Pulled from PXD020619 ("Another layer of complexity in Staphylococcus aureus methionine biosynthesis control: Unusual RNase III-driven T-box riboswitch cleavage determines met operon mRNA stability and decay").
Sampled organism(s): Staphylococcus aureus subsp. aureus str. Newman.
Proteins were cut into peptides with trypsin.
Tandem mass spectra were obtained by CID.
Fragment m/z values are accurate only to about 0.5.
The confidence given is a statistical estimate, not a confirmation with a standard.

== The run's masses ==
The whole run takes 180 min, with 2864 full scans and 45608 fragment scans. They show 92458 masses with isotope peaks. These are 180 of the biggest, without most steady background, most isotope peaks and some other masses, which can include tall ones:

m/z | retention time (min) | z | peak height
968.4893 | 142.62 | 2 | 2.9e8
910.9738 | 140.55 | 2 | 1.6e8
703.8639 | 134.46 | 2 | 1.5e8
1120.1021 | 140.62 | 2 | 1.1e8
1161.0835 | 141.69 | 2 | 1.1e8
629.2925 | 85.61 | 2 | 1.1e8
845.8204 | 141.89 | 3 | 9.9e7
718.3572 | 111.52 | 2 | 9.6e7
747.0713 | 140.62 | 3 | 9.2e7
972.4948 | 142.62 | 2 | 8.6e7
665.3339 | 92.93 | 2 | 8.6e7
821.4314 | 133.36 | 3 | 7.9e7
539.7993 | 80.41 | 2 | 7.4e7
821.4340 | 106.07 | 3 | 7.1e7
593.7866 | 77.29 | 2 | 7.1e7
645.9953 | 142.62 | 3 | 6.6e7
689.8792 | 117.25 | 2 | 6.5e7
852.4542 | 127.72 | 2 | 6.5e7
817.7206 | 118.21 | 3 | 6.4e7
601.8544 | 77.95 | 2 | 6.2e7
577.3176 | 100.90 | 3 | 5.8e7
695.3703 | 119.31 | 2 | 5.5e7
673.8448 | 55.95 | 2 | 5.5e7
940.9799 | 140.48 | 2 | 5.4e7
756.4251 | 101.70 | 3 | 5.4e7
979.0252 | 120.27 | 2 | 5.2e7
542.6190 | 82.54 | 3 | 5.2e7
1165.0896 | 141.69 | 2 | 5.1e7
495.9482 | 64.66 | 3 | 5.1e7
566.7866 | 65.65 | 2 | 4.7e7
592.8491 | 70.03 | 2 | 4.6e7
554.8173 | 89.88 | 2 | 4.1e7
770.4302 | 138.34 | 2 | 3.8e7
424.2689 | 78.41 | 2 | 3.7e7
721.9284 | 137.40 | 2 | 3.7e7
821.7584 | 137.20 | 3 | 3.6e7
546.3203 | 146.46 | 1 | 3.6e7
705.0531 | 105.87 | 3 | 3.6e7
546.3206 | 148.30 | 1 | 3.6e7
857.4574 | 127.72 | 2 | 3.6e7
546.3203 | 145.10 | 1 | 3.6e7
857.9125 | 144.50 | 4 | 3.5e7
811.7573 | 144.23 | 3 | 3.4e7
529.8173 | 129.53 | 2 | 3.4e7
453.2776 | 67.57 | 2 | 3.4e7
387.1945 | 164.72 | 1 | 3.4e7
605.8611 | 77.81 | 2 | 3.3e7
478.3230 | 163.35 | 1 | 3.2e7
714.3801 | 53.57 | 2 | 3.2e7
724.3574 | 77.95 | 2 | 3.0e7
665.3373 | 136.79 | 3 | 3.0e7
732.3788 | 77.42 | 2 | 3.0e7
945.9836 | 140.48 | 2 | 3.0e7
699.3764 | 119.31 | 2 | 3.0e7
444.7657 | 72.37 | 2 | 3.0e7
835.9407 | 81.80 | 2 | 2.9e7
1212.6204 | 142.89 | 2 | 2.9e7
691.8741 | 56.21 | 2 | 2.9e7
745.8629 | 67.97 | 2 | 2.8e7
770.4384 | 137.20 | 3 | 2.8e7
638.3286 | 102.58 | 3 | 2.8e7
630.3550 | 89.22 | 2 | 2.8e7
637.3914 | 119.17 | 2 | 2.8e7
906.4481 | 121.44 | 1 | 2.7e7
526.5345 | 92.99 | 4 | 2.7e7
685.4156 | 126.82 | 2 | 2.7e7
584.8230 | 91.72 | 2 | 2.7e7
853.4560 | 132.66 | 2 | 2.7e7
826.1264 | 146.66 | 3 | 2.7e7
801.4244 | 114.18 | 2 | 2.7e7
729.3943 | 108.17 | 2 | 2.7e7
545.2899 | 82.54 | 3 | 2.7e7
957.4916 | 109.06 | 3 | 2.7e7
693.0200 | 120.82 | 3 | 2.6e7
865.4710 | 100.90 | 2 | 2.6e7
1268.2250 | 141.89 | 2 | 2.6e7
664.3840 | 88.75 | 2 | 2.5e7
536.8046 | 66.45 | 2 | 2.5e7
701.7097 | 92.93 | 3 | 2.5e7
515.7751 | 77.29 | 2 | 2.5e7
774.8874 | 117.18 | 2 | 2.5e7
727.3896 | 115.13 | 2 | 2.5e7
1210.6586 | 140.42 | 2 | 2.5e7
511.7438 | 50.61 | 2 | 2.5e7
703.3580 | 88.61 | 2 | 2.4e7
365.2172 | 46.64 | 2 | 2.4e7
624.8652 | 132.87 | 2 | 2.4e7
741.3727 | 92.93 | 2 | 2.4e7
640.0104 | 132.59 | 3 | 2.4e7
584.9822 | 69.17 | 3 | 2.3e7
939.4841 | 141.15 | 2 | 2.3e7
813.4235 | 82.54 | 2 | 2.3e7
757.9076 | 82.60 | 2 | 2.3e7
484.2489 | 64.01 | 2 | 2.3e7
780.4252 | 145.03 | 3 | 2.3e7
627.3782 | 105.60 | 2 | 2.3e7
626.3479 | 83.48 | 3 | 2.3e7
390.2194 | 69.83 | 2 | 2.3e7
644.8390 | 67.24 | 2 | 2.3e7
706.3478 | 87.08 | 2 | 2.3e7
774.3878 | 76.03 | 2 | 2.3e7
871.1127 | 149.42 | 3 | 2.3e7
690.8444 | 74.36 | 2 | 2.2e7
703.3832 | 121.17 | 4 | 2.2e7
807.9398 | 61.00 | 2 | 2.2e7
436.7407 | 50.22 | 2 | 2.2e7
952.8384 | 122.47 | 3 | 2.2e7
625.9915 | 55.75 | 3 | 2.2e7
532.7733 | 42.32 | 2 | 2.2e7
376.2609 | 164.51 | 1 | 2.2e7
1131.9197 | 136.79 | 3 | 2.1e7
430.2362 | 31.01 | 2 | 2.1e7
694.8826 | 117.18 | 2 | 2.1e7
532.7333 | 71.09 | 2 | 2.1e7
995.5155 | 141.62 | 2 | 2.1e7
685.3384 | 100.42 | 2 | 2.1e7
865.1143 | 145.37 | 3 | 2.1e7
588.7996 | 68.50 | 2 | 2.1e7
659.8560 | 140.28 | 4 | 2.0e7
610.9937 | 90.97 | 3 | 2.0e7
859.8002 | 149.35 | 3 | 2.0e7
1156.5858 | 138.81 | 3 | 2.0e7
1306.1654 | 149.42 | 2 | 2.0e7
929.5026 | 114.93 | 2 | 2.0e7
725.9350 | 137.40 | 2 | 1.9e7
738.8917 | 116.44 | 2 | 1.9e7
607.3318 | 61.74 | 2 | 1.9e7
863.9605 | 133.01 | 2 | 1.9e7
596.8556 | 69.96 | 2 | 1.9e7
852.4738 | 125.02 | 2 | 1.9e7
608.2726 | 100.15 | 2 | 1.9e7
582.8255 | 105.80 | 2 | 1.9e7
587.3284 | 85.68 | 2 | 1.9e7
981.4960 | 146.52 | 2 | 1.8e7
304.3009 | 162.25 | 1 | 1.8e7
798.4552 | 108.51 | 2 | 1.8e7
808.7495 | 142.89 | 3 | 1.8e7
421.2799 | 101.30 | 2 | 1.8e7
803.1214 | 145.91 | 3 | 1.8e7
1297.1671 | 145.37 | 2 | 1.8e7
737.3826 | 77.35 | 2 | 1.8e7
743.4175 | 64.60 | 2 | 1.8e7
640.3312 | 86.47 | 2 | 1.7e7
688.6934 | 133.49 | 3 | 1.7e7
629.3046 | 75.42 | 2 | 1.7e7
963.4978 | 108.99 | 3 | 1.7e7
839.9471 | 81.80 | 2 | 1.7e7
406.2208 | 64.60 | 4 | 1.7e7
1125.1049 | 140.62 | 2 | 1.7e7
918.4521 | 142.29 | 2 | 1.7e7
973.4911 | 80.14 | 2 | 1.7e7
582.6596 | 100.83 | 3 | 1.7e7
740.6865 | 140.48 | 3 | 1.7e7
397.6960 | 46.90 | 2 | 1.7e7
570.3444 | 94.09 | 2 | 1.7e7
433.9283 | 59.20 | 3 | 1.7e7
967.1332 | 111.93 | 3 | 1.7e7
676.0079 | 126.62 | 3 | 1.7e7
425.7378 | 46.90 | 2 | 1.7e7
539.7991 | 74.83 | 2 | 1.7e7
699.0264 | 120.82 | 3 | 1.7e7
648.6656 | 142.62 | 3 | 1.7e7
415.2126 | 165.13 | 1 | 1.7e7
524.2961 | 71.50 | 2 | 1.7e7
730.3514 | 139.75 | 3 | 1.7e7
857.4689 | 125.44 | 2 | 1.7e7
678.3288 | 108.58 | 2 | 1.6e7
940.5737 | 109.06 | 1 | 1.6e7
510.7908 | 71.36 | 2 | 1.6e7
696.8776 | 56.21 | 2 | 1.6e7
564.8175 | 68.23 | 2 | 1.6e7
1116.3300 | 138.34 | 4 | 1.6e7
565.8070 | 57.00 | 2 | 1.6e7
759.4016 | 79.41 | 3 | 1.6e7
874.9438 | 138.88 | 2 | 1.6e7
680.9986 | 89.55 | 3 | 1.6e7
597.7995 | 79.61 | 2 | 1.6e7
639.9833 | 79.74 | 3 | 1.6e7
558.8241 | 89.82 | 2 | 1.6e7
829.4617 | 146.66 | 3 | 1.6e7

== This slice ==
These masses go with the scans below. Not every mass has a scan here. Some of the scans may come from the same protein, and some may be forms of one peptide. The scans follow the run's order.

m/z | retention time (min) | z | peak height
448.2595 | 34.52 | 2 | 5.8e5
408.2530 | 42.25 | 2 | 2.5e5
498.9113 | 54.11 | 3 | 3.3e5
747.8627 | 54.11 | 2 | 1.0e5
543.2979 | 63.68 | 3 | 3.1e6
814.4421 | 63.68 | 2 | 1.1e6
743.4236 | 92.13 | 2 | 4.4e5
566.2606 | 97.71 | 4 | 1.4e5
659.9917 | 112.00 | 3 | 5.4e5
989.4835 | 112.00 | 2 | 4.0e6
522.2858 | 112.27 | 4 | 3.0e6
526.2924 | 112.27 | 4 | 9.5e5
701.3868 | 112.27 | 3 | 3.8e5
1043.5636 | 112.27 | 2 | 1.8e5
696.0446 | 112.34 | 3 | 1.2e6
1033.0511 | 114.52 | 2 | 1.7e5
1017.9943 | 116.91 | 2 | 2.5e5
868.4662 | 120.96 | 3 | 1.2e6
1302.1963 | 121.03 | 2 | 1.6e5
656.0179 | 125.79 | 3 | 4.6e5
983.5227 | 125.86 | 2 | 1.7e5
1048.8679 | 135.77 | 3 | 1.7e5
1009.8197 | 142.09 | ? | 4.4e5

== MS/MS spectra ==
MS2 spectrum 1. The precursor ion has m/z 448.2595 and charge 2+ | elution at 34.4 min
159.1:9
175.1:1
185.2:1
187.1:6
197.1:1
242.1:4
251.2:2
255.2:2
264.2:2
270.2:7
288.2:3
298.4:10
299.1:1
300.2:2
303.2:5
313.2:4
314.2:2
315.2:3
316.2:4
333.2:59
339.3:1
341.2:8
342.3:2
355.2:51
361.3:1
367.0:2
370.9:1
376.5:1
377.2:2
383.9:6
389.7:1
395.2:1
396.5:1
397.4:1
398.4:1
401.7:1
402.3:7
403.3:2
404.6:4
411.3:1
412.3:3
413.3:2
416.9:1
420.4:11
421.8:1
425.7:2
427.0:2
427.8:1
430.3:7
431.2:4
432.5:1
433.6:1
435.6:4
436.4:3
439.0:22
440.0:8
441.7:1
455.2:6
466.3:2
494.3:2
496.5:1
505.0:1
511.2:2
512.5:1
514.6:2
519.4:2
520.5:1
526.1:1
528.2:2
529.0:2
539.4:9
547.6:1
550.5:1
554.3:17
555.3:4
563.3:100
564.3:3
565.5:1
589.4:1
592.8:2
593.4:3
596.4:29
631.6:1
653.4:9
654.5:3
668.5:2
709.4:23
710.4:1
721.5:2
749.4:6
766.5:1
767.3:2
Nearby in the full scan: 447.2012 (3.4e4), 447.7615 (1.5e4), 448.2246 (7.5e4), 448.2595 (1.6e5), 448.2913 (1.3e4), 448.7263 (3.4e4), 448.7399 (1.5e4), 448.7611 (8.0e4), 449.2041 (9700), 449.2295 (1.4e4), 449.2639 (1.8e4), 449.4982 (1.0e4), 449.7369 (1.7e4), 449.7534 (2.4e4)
Assignments: {"303.2": "y2-H2O", "315.2": "b3-H2O", "316.2": "b3-NH3", "333.2": "b3", "439.0": "prec-H2O++", "563.3": "y4", "564.3": "y4 13C", "749.4": "y6-H2O"}
Candidates:
1. QGFELK[Label:13C(6)15N(2)]R[Label:13C(6)15N(4)] - 0.80
2. another sequence or form - 0.20
Source protein: Mobilization protein (pre, G9JVL5), if the peptide is right

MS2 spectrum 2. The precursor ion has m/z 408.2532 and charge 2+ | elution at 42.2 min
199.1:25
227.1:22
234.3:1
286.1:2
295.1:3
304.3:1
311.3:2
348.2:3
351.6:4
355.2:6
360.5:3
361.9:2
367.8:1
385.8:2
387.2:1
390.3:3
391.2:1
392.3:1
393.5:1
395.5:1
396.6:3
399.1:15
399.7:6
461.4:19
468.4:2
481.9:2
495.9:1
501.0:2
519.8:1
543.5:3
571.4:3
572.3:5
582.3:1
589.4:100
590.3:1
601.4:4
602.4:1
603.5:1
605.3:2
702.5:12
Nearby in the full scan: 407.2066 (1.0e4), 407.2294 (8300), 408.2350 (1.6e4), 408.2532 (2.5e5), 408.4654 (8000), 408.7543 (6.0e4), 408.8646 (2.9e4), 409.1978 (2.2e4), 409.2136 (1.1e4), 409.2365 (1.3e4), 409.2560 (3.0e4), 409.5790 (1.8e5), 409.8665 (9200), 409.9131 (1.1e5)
Assignments: {"199.1": "a2", "227.1": "b2", "295.1": "y5++", "348.2": "y3", "351.6": "y6++", "355.2": "b3", "399.1": "prec-H2O++", "461.4": "y4", "468.4": "b4", "571.4": "y5-H2O", "572.3": "y5-NH3", "589.4": "y5", "590.3": "y5 13C", "702.5": "y6"}
Candidates:
1. ILQLNSK - 0.99
Source protein: 65 kDa membrane protein (NWMN_1872, A6QIG2) (or a close relative)

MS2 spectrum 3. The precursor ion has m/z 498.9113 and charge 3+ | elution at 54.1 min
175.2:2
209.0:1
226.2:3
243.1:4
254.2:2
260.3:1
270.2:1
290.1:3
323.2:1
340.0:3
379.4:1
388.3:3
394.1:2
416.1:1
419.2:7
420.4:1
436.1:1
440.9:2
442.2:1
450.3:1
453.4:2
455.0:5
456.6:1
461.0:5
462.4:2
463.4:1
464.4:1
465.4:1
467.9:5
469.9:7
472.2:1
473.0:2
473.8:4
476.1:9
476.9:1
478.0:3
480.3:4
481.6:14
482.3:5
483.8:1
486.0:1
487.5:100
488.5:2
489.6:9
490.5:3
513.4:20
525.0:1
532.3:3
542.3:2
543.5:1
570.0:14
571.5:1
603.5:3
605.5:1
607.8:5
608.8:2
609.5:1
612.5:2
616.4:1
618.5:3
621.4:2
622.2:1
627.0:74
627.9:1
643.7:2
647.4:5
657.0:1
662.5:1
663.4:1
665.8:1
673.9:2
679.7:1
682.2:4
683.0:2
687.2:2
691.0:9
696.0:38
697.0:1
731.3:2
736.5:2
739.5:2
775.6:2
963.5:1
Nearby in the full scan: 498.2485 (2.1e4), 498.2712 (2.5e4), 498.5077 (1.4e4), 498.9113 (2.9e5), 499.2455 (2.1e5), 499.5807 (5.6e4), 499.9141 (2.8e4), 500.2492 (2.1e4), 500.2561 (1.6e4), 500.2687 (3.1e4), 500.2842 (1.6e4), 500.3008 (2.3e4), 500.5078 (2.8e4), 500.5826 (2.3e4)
Assignments: {"226.2": "b2-NH3", "243.1": "b2", "290.1": "y2", "388.3": "y6++", "419.2": "y3", "420.4": "y3 13C", "469.9": "y7++", "482.3": "b8++", "513.4": "y8++", "532.3": "y4", "570.0": "y9++", "603.5": "b10++", "627.0": "y10++", "647.4": "y5", "691.0": "y11++"}
Candidates:
1. NQNISYKDLEDR - 0.99
Source protein: 65 kDa membrane protein (NWMN_1872, A6QIG2)

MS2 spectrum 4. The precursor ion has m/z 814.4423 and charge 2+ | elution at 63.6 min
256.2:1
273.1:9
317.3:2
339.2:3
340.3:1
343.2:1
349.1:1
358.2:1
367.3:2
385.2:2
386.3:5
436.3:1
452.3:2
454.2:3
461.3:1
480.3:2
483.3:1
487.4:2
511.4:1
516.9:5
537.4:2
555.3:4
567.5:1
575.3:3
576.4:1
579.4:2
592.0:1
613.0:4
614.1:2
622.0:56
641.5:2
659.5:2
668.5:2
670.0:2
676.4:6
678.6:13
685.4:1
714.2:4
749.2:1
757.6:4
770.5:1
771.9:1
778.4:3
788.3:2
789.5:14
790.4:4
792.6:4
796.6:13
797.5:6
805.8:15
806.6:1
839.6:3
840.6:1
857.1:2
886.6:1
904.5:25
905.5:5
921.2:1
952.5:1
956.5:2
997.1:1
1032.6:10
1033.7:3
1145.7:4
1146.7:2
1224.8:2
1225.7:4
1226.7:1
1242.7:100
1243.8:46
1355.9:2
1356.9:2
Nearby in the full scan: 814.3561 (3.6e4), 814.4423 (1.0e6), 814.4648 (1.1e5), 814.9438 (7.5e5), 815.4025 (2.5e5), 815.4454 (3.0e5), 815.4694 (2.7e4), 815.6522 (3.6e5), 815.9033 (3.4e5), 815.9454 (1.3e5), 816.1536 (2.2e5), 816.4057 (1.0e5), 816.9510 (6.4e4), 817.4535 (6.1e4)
Assignments: {"273.1": "b3", "386.3": "b4", "461.3": "y4", "516.9": "y9++", "575.3": "y5", "576.4": "y5 13C", "622.0": "y11++", "676.4": "y6", "678.6": "y12++", "714.2": "y13++", "757.6": "y14++", "789.5": "y7", "790.4": "y7 13C", "805.8": "prec-H2O++", "839.6": "b8", "840.6": "b8 13C", "904.5": "y8", "905.5": "y8 13C", "1032.6": "y9", "1033.7": "y9 13C", "1145.7": "y10", "1146.7": "y10 13C", "1224.8": "y11-H2O", "1225.7": "y11-NH3", "1226.7": "y11-NH3 13C", "1242.7": "y11", "1243.8": "y11 13C"}
Candidates:
1. NSAIPLKDLTNTNAR - 0.99
Source protein: 2,3,4,5-tetrahydropyridine-2,6-dicarboxylate N-acetyltransferase (dapH, Q9EZ10)

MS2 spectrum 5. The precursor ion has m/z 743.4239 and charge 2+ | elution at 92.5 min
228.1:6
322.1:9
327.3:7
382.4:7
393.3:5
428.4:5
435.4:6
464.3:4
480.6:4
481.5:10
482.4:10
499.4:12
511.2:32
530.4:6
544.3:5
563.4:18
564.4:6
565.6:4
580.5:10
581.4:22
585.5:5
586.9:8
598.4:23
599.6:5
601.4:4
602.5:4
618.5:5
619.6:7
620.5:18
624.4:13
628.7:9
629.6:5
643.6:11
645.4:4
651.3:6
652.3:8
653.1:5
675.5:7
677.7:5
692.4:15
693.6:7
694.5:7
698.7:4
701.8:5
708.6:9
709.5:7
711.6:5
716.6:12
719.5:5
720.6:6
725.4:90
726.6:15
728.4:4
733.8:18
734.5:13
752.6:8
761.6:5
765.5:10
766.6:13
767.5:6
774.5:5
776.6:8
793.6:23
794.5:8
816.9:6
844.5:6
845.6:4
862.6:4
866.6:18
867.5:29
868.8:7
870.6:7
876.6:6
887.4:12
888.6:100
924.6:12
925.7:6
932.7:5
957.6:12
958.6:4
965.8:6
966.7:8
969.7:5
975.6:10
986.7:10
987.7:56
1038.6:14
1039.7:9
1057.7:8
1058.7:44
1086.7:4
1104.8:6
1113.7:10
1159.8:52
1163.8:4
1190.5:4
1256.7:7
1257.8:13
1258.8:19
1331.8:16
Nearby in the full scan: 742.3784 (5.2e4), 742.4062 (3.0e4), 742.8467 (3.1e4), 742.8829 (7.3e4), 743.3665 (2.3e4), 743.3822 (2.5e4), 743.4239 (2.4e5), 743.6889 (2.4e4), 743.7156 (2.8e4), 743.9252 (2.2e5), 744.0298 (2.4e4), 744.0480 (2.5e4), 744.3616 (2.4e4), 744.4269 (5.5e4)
Assignments: {"228.1": "b2", "327.3": "b3", "428.4": "b4", "481.5": "b5-H2O", "482.4": "b5-NH3", "499.4": "b5", "580.5": "b6-H2O or y10++", "581.4": "b6-NH3", "598.4": "b6", "599.6": "b6 13C", "734.5": "prec-H2O++", "870.6": "y7-H2O", "888.6": "y7", "969.7": "y8-H2O", "987.7": "y8", "1058.7": "y9", "1159.8": "y10", "1258.8": "y11"}
Candidates:
1. NLVTAVRDNDKLK - 0.95
Source protein: Mobilization protein (pre, G9JVL5)

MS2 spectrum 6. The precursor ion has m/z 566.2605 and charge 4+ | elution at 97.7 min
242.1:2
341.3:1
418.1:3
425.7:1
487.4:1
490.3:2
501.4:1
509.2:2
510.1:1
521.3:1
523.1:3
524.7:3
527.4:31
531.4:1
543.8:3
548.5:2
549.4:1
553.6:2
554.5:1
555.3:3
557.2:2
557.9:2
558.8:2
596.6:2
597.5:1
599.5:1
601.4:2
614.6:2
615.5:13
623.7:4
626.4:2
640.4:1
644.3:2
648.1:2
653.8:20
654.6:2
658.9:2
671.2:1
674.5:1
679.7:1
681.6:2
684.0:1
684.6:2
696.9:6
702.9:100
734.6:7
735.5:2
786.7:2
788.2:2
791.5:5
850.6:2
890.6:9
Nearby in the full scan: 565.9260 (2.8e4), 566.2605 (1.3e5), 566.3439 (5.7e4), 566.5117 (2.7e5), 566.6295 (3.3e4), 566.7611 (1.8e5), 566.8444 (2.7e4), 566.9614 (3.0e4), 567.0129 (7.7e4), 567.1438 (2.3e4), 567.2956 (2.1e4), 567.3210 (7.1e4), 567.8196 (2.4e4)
Assignments: {"524.7": "y12+++", "615.5": "y15+++ or y9-NH3++", "623.7": "y9++", "653.8": "y16+++", "681.6": "y10++", "702.9": "y17+++", "786.7": "y12++", "788.2": "b8"}
Candidates:
1. GVFDGSKPIDFEDNHEWNR - 0.95
Source protein: Uncharacterized protein (NWMN_0976, A0A0H3KFQ9)

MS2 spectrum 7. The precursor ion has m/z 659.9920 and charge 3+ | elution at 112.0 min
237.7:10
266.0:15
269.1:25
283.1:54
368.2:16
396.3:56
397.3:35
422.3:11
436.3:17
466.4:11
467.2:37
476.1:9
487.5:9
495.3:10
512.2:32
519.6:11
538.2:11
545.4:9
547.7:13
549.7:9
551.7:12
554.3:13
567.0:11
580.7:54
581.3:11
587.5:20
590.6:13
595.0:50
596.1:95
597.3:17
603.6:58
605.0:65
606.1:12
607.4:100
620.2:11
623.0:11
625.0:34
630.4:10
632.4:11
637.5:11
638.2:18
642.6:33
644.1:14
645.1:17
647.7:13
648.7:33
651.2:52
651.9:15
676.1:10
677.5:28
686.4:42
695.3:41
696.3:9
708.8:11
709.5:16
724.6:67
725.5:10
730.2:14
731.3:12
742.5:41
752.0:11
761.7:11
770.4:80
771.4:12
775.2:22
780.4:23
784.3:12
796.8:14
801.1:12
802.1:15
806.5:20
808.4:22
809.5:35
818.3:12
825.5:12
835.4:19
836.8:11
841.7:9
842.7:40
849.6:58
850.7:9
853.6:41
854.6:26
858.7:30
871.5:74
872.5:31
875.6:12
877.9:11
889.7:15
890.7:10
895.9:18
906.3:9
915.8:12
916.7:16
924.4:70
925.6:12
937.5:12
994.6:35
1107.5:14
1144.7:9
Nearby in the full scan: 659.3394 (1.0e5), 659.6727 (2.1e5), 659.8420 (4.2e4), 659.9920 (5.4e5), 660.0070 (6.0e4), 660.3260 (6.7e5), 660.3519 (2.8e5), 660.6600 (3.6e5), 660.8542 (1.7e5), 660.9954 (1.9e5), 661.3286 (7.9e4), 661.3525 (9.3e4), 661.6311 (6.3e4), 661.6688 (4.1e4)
Assignments: {"554.3": "b10++", "596.1": "b11-H2O++", "605.0": "b11++", "607.4": "y5", "686.4": "b12++", "770.4": "y6", "771.4": "y6 13C", "802.1": "y14++", "808.4": "b7", "858.7": "y15++", "871.5": "y7", "872.5": "y7 13C", "916.7": "b16++", "937.5": "b8", "994.6": "b9", "1107.5": "b10"}
Candidates:
1. VYLNGNFEGITYPESFK - 0.99
Source protein: 2,3,4,5-tetrahydropyridine-2,6-dicarboxylate N-acetyltransferase (dapH, Q9EZ10)

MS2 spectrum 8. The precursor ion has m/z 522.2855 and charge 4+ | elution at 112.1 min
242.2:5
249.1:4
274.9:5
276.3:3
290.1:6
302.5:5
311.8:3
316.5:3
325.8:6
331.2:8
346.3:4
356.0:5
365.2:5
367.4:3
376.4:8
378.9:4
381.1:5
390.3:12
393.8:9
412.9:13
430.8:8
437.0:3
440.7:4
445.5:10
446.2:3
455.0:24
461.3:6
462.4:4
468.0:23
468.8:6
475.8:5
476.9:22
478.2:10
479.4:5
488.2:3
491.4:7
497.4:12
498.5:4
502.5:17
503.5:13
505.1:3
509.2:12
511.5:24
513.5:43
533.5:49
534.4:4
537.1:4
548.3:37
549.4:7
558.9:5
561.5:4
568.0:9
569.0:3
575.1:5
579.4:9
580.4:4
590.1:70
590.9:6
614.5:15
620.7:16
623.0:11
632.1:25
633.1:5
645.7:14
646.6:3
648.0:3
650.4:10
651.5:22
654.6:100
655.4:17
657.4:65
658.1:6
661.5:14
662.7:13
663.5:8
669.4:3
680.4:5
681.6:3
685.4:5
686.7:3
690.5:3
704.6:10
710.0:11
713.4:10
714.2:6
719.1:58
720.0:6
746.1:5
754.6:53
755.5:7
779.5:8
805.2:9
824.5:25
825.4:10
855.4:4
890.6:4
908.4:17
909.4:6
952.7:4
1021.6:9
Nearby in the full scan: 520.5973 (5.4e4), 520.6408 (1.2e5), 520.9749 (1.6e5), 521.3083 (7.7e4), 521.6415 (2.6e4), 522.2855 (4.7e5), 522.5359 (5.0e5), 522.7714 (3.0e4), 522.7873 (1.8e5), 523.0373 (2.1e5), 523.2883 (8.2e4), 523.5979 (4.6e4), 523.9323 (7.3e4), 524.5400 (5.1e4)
Assignments: {"331.2": "y6++", "346.3": "y3", "365.2": "b3", "390.3": "b7++", "393.8": "y10+++", "412.9": "y7++", "455.0": "b8++", "476.9": "y8++", "478.2": "b4", "502.5": "b9-H2O++", "511.5": "b9++", "533.5": "y9++", "548.3": "y5", "549.4": "y5 13C", "568.0": "b10++", "579.4": "b5", "580.4": "b5 13C", "590.1": "y10++", "620.7": "y16+++", "623.0": "b11-H2O++", "632.1": "b11++", "650.4": "b6", "654.6": "y11++", "661.5": "y6", "704.6": "b12-H2O++", "713.4": "b12++", "719.1": "y12++", "754.6": "y13++", "779.5": "b7", "824.5": "y7", "825.4": "y7 13C", "908.4": "b8", "909.4": "b8 13C", "1021.6": "b9"}
Candidates:
1. VQHLTAEEIIQYISDAKK - 0.99
Source protein: 2,3,4,5-tetrahydropyridine-2,6-dicarboxylate N-acetyltransferase (dapH, Q9EZ10)

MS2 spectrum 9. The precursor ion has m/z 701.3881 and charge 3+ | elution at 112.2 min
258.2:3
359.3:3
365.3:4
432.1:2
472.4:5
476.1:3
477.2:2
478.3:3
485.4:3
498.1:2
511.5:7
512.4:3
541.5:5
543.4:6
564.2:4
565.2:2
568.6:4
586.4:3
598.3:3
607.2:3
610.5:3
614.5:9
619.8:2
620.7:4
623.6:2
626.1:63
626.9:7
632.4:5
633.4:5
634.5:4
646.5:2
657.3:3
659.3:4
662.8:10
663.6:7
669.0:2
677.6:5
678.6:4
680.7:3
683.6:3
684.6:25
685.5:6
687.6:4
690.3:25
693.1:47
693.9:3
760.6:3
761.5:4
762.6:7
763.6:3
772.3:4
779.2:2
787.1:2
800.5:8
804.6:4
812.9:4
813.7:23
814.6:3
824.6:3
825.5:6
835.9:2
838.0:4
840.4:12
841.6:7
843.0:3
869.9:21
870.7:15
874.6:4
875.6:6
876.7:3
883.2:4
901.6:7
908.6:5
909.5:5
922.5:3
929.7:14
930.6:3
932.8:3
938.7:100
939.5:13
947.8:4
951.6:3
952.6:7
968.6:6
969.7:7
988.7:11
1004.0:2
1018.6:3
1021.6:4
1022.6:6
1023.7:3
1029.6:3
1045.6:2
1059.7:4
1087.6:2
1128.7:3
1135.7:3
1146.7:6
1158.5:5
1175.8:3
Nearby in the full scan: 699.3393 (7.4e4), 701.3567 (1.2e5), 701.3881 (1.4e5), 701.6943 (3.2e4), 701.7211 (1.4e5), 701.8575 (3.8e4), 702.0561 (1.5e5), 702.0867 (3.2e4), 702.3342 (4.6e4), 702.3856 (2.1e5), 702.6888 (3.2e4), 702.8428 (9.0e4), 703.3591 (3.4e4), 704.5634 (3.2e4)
Relative to scan 8, the neutral mass is about 16.03 Da heavier. Recurring here: that scan's b3, b4, b8 and b9. Moved by the same mass, divided by the ion's charge: scan 8's y5 to 564.2, y7 to 840.4, y16+++ to 626.1.
Assignments: {"365.3": "b3", "478.3": "b4", "564.2": "y5", "626.1": "y16+++", "813.7": "b14++", "840.4": "y7", "841.6": "y7 13C", "869.9": "y15++", "908.6": "b8", "968.6": "y8", "1021.6": "b9"}
Candidates:
1. VQHLTAEEIIQYISDAK[Label:13C(6)15N(2)]K[Label:13C(6)15N(2)] - 0.99
Source protein: 2,3,4,5-tetrahydropyridine-2,6-dicarboxylate N-acetyltransferase (dapH, Q9EZ10)

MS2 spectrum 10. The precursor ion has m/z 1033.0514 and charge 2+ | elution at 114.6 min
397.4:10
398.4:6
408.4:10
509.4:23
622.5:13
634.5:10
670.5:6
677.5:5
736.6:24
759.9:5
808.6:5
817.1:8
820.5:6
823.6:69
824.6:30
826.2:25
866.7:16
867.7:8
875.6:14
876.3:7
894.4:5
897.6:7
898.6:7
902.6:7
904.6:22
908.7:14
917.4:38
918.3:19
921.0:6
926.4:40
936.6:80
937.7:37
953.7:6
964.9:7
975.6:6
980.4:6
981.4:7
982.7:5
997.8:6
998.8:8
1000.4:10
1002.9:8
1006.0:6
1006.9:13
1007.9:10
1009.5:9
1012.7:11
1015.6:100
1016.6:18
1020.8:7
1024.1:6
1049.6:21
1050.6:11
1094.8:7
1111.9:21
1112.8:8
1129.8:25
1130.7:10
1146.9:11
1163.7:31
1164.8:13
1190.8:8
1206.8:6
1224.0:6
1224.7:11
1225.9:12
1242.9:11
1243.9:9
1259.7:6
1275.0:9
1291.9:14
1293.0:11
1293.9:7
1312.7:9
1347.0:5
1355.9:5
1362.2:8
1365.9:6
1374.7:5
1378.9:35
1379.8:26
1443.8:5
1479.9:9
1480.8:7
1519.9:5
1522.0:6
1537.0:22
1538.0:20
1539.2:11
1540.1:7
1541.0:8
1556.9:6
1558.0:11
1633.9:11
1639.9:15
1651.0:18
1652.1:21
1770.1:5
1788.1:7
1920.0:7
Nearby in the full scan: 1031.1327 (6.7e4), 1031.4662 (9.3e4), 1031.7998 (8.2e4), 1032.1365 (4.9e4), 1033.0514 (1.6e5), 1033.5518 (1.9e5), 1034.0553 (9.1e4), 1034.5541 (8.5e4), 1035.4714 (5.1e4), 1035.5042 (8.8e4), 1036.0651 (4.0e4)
Assignments: {"397.4": "b4-H2O", "408.4": "y3", "509.4": "y4", "622.5": "y5", "670.5": "b7-NH3", "736.6": "y6", "823.6": "y7", "824.6": "y7 13C", "826.2": "y15++", "866.7": "y16-H2O++", "875.6": "y16++", "902.6": "b9", "917.4": "y17-H2O++", "926.4": "y17++", "936.6": "y8", "937.7": "y8 13C", "982.7": "y18++", "1024.1": "prec-H2O++", "1049.6": "y9", "1050.6": "y9 13C", "1129.8": "b11", "1130.7": "b11 13C", "1163.7": "y10", "1164.8": "y10 13C", "1224.7": "b12-H2O", "1225.9": "b12-NH3", "1242.9": "b12", "1243.9": "b12 13C", "1291.9": "y11", "1293.0": "y11 13C", "1312.7": "b13-NH3", "1378.9": "y12", "1379.8": "y12 13C", "1443.8": "b14", "1479.9": "y13", "1480.8": "y13 13C", "1519.9": "y14-NH3", "1537.0": "y14", "1538.0": "y14 13C", "1556.9": "b15", "1633.9": "y15-NH3", "1639.9": "b16-H2O", "1651.0": "y15", "1652.1": "y15 13C", "1788.1": "b17-NH3"}
Candidates:
1. TITVNGTSQNILSNLTFNK - 0.99
Source protein: 65 kDa membrane protein (NWMN_1872, A6QIG2) (or a close relative)

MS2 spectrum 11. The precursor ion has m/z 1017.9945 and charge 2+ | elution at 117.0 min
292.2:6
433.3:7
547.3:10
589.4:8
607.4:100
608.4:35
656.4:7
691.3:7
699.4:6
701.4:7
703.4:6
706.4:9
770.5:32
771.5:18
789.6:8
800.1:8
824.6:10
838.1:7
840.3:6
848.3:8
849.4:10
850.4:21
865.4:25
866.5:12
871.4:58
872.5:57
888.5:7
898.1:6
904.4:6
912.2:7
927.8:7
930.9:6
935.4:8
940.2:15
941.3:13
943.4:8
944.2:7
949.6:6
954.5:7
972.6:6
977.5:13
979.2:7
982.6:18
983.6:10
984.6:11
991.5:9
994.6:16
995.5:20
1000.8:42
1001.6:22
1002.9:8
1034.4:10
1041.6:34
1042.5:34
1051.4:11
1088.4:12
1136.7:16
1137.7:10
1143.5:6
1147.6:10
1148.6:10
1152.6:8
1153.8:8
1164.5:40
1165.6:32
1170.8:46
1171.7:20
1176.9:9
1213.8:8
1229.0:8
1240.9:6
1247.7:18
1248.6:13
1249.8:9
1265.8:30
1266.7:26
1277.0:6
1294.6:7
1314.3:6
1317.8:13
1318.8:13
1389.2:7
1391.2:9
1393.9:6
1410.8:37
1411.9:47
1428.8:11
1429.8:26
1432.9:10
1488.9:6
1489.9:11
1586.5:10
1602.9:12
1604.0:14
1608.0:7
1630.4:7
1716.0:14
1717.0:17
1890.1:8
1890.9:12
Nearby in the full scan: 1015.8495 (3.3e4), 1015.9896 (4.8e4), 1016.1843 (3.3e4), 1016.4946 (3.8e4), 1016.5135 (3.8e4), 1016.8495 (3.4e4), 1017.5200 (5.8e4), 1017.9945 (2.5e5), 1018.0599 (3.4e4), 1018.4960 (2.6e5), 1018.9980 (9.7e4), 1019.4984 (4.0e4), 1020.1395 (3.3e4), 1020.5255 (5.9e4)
Compared with scan 7, the neutral mass is about 57.02 Da heavier. Recurring here: scan 7's y5, y6 and y7. Moved by the same mass: scan 7's b7 to 865.4, b8 to 994.6, b9 to 1051.4, b10 to 1164.5.
Assignments: {"292.2": "a2", "433.3": "b3", "547.3": "b4", "589.4": "y5-H2O", "607.4": "y5", "608.4": "y5 13C", "701.4": "b6-NH3", "770.5": "y6", "771.5": "y6 13C", "848.3": "b7-NH3", "865.4": "b7", "866.5": "b7 13C", "871.4": "y7", "940.2": "y16++", "977.5": "b8-NH3", "984.6": "y8", "994.6": "b8", "1034.4": "b9-NH3", "1041.6": "y9", "1051.4": "b9", "1147.6": "b10-NH3", "1152.6": "y10-H2O", "1164.5": "b10", "1165.6": "b10 13C", "1170.8": "y10", "1171.7": "y10 13C", "1247.7": "b11-H2O", "1265.8": "b11", "1266.7": "b11 13C", "1317.8": "y11", "1318.8": "y11 13C", "1410.8": "b12-H2O", "1428.8": "b12", "1488.9": "y13", "1602.9": "y14", "1604.0": "y14 13C", "1716.0": "y15", "1717.0": "y15 13C"}
Candidates:
1. [Carbamidomethyl]-VYLNGNFEGITYPESFK - 0.85
2. another sequence or form - 0.15
Source protein: 2,3,4,5-tetrahydropyridine-2,6-dicarboxylate N-acetyltransferase (dapH, Q9EZ10)

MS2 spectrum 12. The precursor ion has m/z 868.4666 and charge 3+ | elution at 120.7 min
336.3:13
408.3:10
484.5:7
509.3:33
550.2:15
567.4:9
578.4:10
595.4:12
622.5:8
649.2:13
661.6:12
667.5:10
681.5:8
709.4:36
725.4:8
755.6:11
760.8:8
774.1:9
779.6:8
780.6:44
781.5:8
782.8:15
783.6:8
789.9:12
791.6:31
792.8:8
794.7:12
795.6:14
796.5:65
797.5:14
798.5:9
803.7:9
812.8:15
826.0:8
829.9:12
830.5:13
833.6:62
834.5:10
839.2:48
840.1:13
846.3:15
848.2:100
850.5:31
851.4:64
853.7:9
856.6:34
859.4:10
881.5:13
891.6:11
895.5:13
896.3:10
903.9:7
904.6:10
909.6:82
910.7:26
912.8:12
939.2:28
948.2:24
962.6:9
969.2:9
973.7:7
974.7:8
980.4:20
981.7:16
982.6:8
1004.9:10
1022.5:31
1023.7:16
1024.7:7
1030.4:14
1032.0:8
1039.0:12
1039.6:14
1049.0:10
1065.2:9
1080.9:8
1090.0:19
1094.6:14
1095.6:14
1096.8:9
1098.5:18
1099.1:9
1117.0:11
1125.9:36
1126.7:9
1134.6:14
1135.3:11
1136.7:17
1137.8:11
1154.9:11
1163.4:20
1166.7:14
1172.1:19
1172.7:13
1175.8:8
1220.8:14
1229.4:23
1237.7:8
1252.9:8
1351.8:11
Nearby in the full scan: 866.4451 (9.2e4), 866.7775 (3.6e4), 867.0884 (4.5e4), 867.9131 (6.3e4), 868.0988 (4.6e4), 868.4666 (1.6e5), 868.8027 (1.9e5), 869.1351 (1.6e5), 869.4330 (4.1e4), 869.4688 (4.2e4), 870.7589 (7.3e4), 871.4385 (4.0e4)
Assignments: {"336.3": "b3", "408.3": "y3", "509.3": "y4", "578.4": "b5-H2O", "622.5": "y5", "667.5": "b6", "709.4": "y6", "725.4": "b14-H2O++", "755.6": "y14++", "780.6": "b7", "781.5": "b7 13C", "791.6": "b15++", "796.5": "y7", "797.5": "y7 13C", "812.8": "y15++", "839.2": "b16-H2O++", "848.2": "b16++", "881.5": "b8", "891.6": "y8-H2O", "904.6": "b17++", "909.6": "y8", "910.7": "y8 13C", "912.8": "y17++", "948.2": "b18++", "962.6": "b9-H2O", "969.2": "y18++", "1004.9": "y19++", "1022.5": "y9", "1094.6": "b10", "1134.6": "y21++ or b11-NH3", "1136.7": "y10", "1137.8": "y10 13C", "1172.1": "b22++", "1229.4": "b23++", "1351.8": "y12"}
Candidates:
1. VHVPYAITVNGTSQNILSSLTFNK - 0.99
Source protein: 65 kDa membrane protein (NWMN_1872, A6QIG2)

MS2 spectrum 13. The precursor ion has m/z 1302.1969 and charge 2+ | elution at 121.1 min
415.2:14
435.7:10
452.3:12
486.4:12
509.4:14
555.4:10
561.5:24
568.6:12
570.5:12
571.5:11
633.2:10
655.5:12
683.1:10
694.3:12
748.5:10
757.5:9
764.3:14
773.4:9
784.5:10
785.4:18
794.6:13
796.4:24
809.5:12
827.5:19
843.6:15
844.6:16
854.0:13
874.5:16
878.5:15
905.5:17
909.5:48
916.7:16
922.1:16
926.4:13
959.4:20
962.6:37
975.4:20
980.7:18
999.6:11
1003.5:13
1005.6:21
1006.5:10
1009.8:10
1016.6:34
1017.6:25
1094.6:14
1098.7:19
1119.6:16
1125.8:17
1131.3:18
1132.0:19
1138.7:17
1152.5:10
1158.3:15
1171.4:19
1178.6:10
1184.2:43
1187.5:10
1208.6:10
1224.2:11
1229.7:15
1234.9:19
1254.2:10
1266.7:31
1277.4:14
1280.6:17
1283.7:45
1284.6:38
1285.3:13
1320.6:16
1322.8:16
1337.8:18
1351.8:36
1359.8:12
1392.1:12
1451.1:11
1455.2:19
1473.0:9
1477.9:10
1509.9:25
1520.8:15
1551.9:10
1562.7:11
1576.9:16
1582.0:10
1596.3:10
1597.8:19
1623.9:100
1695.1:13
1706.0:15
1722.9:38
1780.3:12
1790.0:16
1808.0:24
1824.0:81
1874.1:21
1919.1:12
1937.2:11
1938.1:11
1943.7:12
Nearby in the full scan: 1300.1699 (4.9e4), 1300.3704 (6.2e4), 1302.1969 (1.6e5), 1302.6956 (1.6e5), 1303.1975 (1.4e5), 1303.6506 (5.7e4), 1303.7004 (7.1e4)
The same neutral mass as scan 12, in a different charge state and at about the same time. Recurring here: scan 12's b10, y4, y7, y8 and y12.
Assignments: {"415.2": "b4-H2O", "509.4": "y4", "796.4": "y7", "909.5": "y8", "962.6": "b9-H2O", "980.7": "b9", "1005.6": "y9-NH3", "1006.5": "y9-NH3 13C", "1094.6": "b10", "1119.6": "y10-NH3", "1184.2": "y22++", "1322.8": "b13-NH3", "1351.8": "y12", "1509.9": "y14", "1623.9": "y15", "1722.9": "y16", "1790.0": "b17-H2O", "1808.0": "b17", "1824.0": "y17", "1919.1": "y18-H2O", "1937.2": "y18", "1938.1": "y18 13C"}
Candidates:
1. VHVPYAITVNGTSQNILSSLTFNK - 0.99
Source protein: 65 kDa membrane protein (NWMN_1872, A6QIG2)

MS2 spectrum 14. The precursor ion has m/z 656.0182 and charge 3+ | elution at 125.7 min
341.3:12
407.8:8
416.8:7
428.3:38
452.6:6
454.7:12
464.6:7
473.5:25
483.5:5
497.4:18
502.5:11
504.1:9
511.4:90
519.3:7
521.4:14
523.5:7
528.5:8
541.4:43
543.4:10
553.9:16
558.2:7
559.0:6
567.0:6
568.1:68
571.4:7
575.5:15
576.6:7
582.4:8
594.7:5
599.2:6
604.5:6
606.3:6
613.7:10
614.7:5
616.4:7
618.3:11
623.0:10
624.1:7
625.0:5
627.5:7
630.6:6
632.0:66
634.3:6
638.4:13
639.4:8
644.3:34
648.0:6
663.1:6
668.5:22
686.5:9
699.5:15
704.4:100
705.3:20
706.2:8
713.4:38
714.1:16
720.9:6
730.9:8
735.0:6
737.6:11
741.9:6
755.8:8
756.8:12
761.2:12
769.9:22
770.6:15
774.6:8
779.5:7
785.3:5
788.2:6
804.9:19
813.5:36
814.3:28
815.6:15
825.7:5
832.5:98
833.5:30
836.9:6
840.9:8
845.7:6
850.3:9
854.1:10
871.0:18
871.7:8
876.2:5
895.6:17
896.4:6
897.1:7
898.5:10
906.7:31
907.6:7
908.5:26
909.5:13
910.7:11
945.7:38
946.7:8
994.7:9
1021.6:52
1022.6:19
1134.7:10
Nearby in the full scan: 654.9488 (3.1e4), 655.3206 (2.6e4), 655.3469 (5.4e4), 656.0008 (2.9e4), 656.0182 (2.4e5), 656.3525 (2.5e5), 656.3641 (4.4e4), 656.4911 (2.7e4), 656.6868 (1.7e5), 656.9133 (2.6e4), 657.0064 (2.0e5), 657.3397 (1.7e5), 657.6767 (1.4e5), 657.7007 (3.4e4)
Against scan 9, the neutral mass is about 136.11 Da lighter. Shared peaks include scan 9's b8, b9 and b14++. Moved by the same mass: that scan's y5 to 428.3 (y4 here), y7 to 704.4 (y6 here), y8 to 832.5 (y7 here).
Assignments: {"341.3": "y3", "416.8": "y7++", "428.3": "y4", "473.5": "y8++", "502.5": "b9-H2O++", "511.4": "b9++", "541.4": "y5", "568.1": "b10++", "632.0": "b11++", "704.4": "y6", "705.3": "y6 13C", "713.4": "b12++", "769.9": "b13++", "779.5": "b7", "813.5": "b14++", "832.5": "y7", "833.5": "y7 13C", "871.0": "b15++", "906.7": "b16++", "908.5": "b8", "909.5": "b8 13C", "945.7": "y8", "946.7": "y8 13C", "1021.6": "b9", "1022.6": "b9 13C", "1134.7": "b10"}
Candidates:
1. VQHLTAEEIIQYISDAK[Label:13C(6)15N(2)] - 0.99
Source protein: 2,3,4,5-tetrahydropyridine-2,6-dicarboxylate N-acetyltransferase (dapH, Q9EZ10)

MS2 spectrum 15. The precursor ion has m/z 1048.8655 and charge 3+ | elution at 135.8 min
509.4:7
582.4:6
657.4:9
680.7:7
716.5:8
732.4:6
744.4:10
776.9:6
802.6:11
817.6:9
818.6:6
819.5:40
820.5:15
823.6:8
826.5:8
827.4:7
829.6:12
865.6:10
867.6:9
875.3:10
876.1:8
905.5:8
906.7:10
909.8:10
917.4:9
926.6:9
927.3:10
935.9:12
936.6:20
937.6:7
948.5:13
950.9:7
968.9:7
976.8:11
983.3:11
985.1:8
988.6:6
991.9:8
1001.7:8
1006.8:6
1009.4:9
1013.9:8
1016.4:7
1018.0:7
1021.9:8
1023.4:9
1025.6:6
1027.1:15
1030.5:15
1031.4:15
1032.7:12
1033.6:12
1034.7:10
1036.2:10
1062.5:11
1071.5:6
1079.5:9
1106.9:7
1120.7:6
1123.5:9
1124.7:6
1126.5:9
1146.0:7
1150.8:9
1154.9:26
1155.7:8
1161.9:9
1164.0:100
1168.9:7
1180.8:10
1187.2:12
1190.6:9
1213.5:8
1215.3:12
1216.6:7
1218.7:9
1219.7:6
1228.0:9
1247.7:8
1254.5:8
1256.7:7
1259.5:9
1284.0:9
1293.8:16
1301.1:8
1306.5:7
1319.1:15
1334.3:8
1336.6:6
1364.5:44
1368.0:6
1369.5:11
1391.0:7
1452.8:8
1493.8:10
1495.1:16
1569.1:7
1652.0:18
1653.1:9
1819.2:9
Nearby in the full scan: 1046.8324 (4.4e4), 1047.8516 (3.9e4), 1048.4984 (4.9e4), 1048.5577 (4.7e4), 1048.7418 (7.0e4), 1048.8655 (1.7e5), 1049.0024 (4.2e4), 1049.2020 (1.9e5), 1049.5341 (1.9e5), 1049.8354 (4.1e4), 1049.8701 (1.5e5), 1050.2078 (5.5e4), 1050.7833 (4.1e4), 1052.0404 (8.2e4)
Compared with scan 10, the neutral mass is about 1079.49 Da heavier. Recurring here: scan 10's y4, y7, y8, y15++ and y17++.
Assignments: {"509.4": "y4", "819.5": "b7", "820.5": "b7 13C", "823.6": "y7", "826.5": "y15++", "926.6": "y17++", "936.6": "y8", "937.6": "y8 13C", "983.3": "y18++", "991.9": "b18++", "1032.7": "y9-NH3", "1033.6": "y19++", "1154.9": "y21-H2O++", "1161.9": "b21++", "1164.0": "y21++", "1180.8": "b10", "1213.5": "y22++", "1293.8": "b11", "1319.1": "b24++", "1369.5": "b25++", "1493.8": "b13", "1652.0": "y15", "1653.1": "y15 13C"}
Candidates:
1. DKANYQVPYTITVN[Deamidated]GTSQNILSNLTFNK - 0.70
2. DKANYQVPYTITVNGTSQN[Deamidated]ILSNLTFNK - 0.10
3. another sequence or form - 0.20
Same sequence; the site is what is uncertain.
Source protein: 65 kDa membrane protein (NWMN_1872, A6QIG2), if the peptide is right

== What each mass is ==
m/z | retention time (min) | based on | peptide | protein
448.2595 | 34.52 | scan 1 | QGFELK[Label:13C(6)15N(2)]R[Label:13C(6)15N(4)] (uncertain) | pre, if the peptide is right
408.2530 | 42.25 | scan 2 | ILQLNSK | NWMN_1872 (or a close relative)
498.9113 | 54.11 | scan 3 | NQNISYKDLEDR | NWMN_1872
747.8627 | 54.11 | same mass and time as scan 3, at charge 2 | NQNISYKDLEDR | NWMN_1872
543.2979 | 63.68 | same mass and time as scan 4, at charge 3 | NSAIPLKDLTNTNAR | dapH
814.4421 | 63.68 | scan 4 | NSAIPLKDLTNTNAR | dapH
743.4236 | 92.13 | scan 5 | NLVTAVRDNDKLK | pre
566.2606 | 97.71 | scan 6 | GVFDGSKPIDFEDNHEWNR | Uncharacterized protein (A0A0H3KFQ9)
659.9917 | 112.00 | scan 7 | VYLNGNFEGITYPESFK | dapH
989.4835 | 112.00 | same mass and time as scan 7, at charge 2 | VYLNGNFEGITYPESFK | dapH
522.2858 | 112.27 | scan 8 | VQHLTAEEIIQYISDAKK | dapH
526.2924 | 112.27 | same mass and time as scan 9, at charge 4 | VQHLTAEEIIQYISDAK[Label:13C(6)15N(2)]K[Label:13C(6)15N(2)] | dapH
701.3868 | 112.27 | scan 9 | VQHLTAEEIIQYISDAK[Label:13C(6)15N(2)]K[Label:13C(6)15N(2)] | dapH
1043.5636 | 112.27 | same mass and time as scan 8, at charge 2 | VQHLTAEEIIQYISDAKK | dapH
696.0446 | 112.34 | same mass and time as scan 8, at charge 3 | VQHLTAEEIIQYISDAKK | dapH
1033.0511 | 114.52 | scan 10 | TITVNGTSQNILSNLTFNK | NWMN_1872 (or a close relative)
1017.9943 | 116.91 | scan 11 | [Carbamidomethyl]-VYLNGNFEGITYPESFK | dapH
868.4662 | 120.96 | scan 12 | VHVPYAITVNGTSQNILSSLTFNK | NWMN_1872
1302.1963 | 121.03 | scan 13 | VHVPYAITVNGTSQNILSSLTFNK | NWMN_1872
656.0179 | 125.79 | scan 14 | VQHLTAEEIIQYISDAK[Label:13C(6)15N(2)] | dapH
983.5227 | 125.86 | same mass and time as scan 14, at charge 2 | VQHLTAEEIIQYISDAK[Label:13C(6)15N(2)] | dapH
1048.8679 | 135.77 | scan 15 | DKANYQVPYTITVN[Deamidated]GTSQNILSNLTFNK (uncertain) | NWMN_1872, if the peptide is right
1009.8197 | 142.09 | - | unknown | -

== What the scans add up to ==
- Scans 2, 3, 10, 12 and 13: 4 peptides of 65 kDa membrane protein (NWMN_1872, A6QIG2). These scans cover residues 49-84, 165-183 and 339-345 of its 584 residues. 2 of the peptides could also come from a close relative. Scan 15 may belong here too.
- Scans 4, 7, 8, 9, 11 and 14: 4 peptides of 2,3,4,5-tetrahydropyridine-2,6-dicarboxylate N-acetyltransferase (dapH, Q9EZ10). These scans cover residues 2-19, 25-41 and 80-94 of its 239 residues.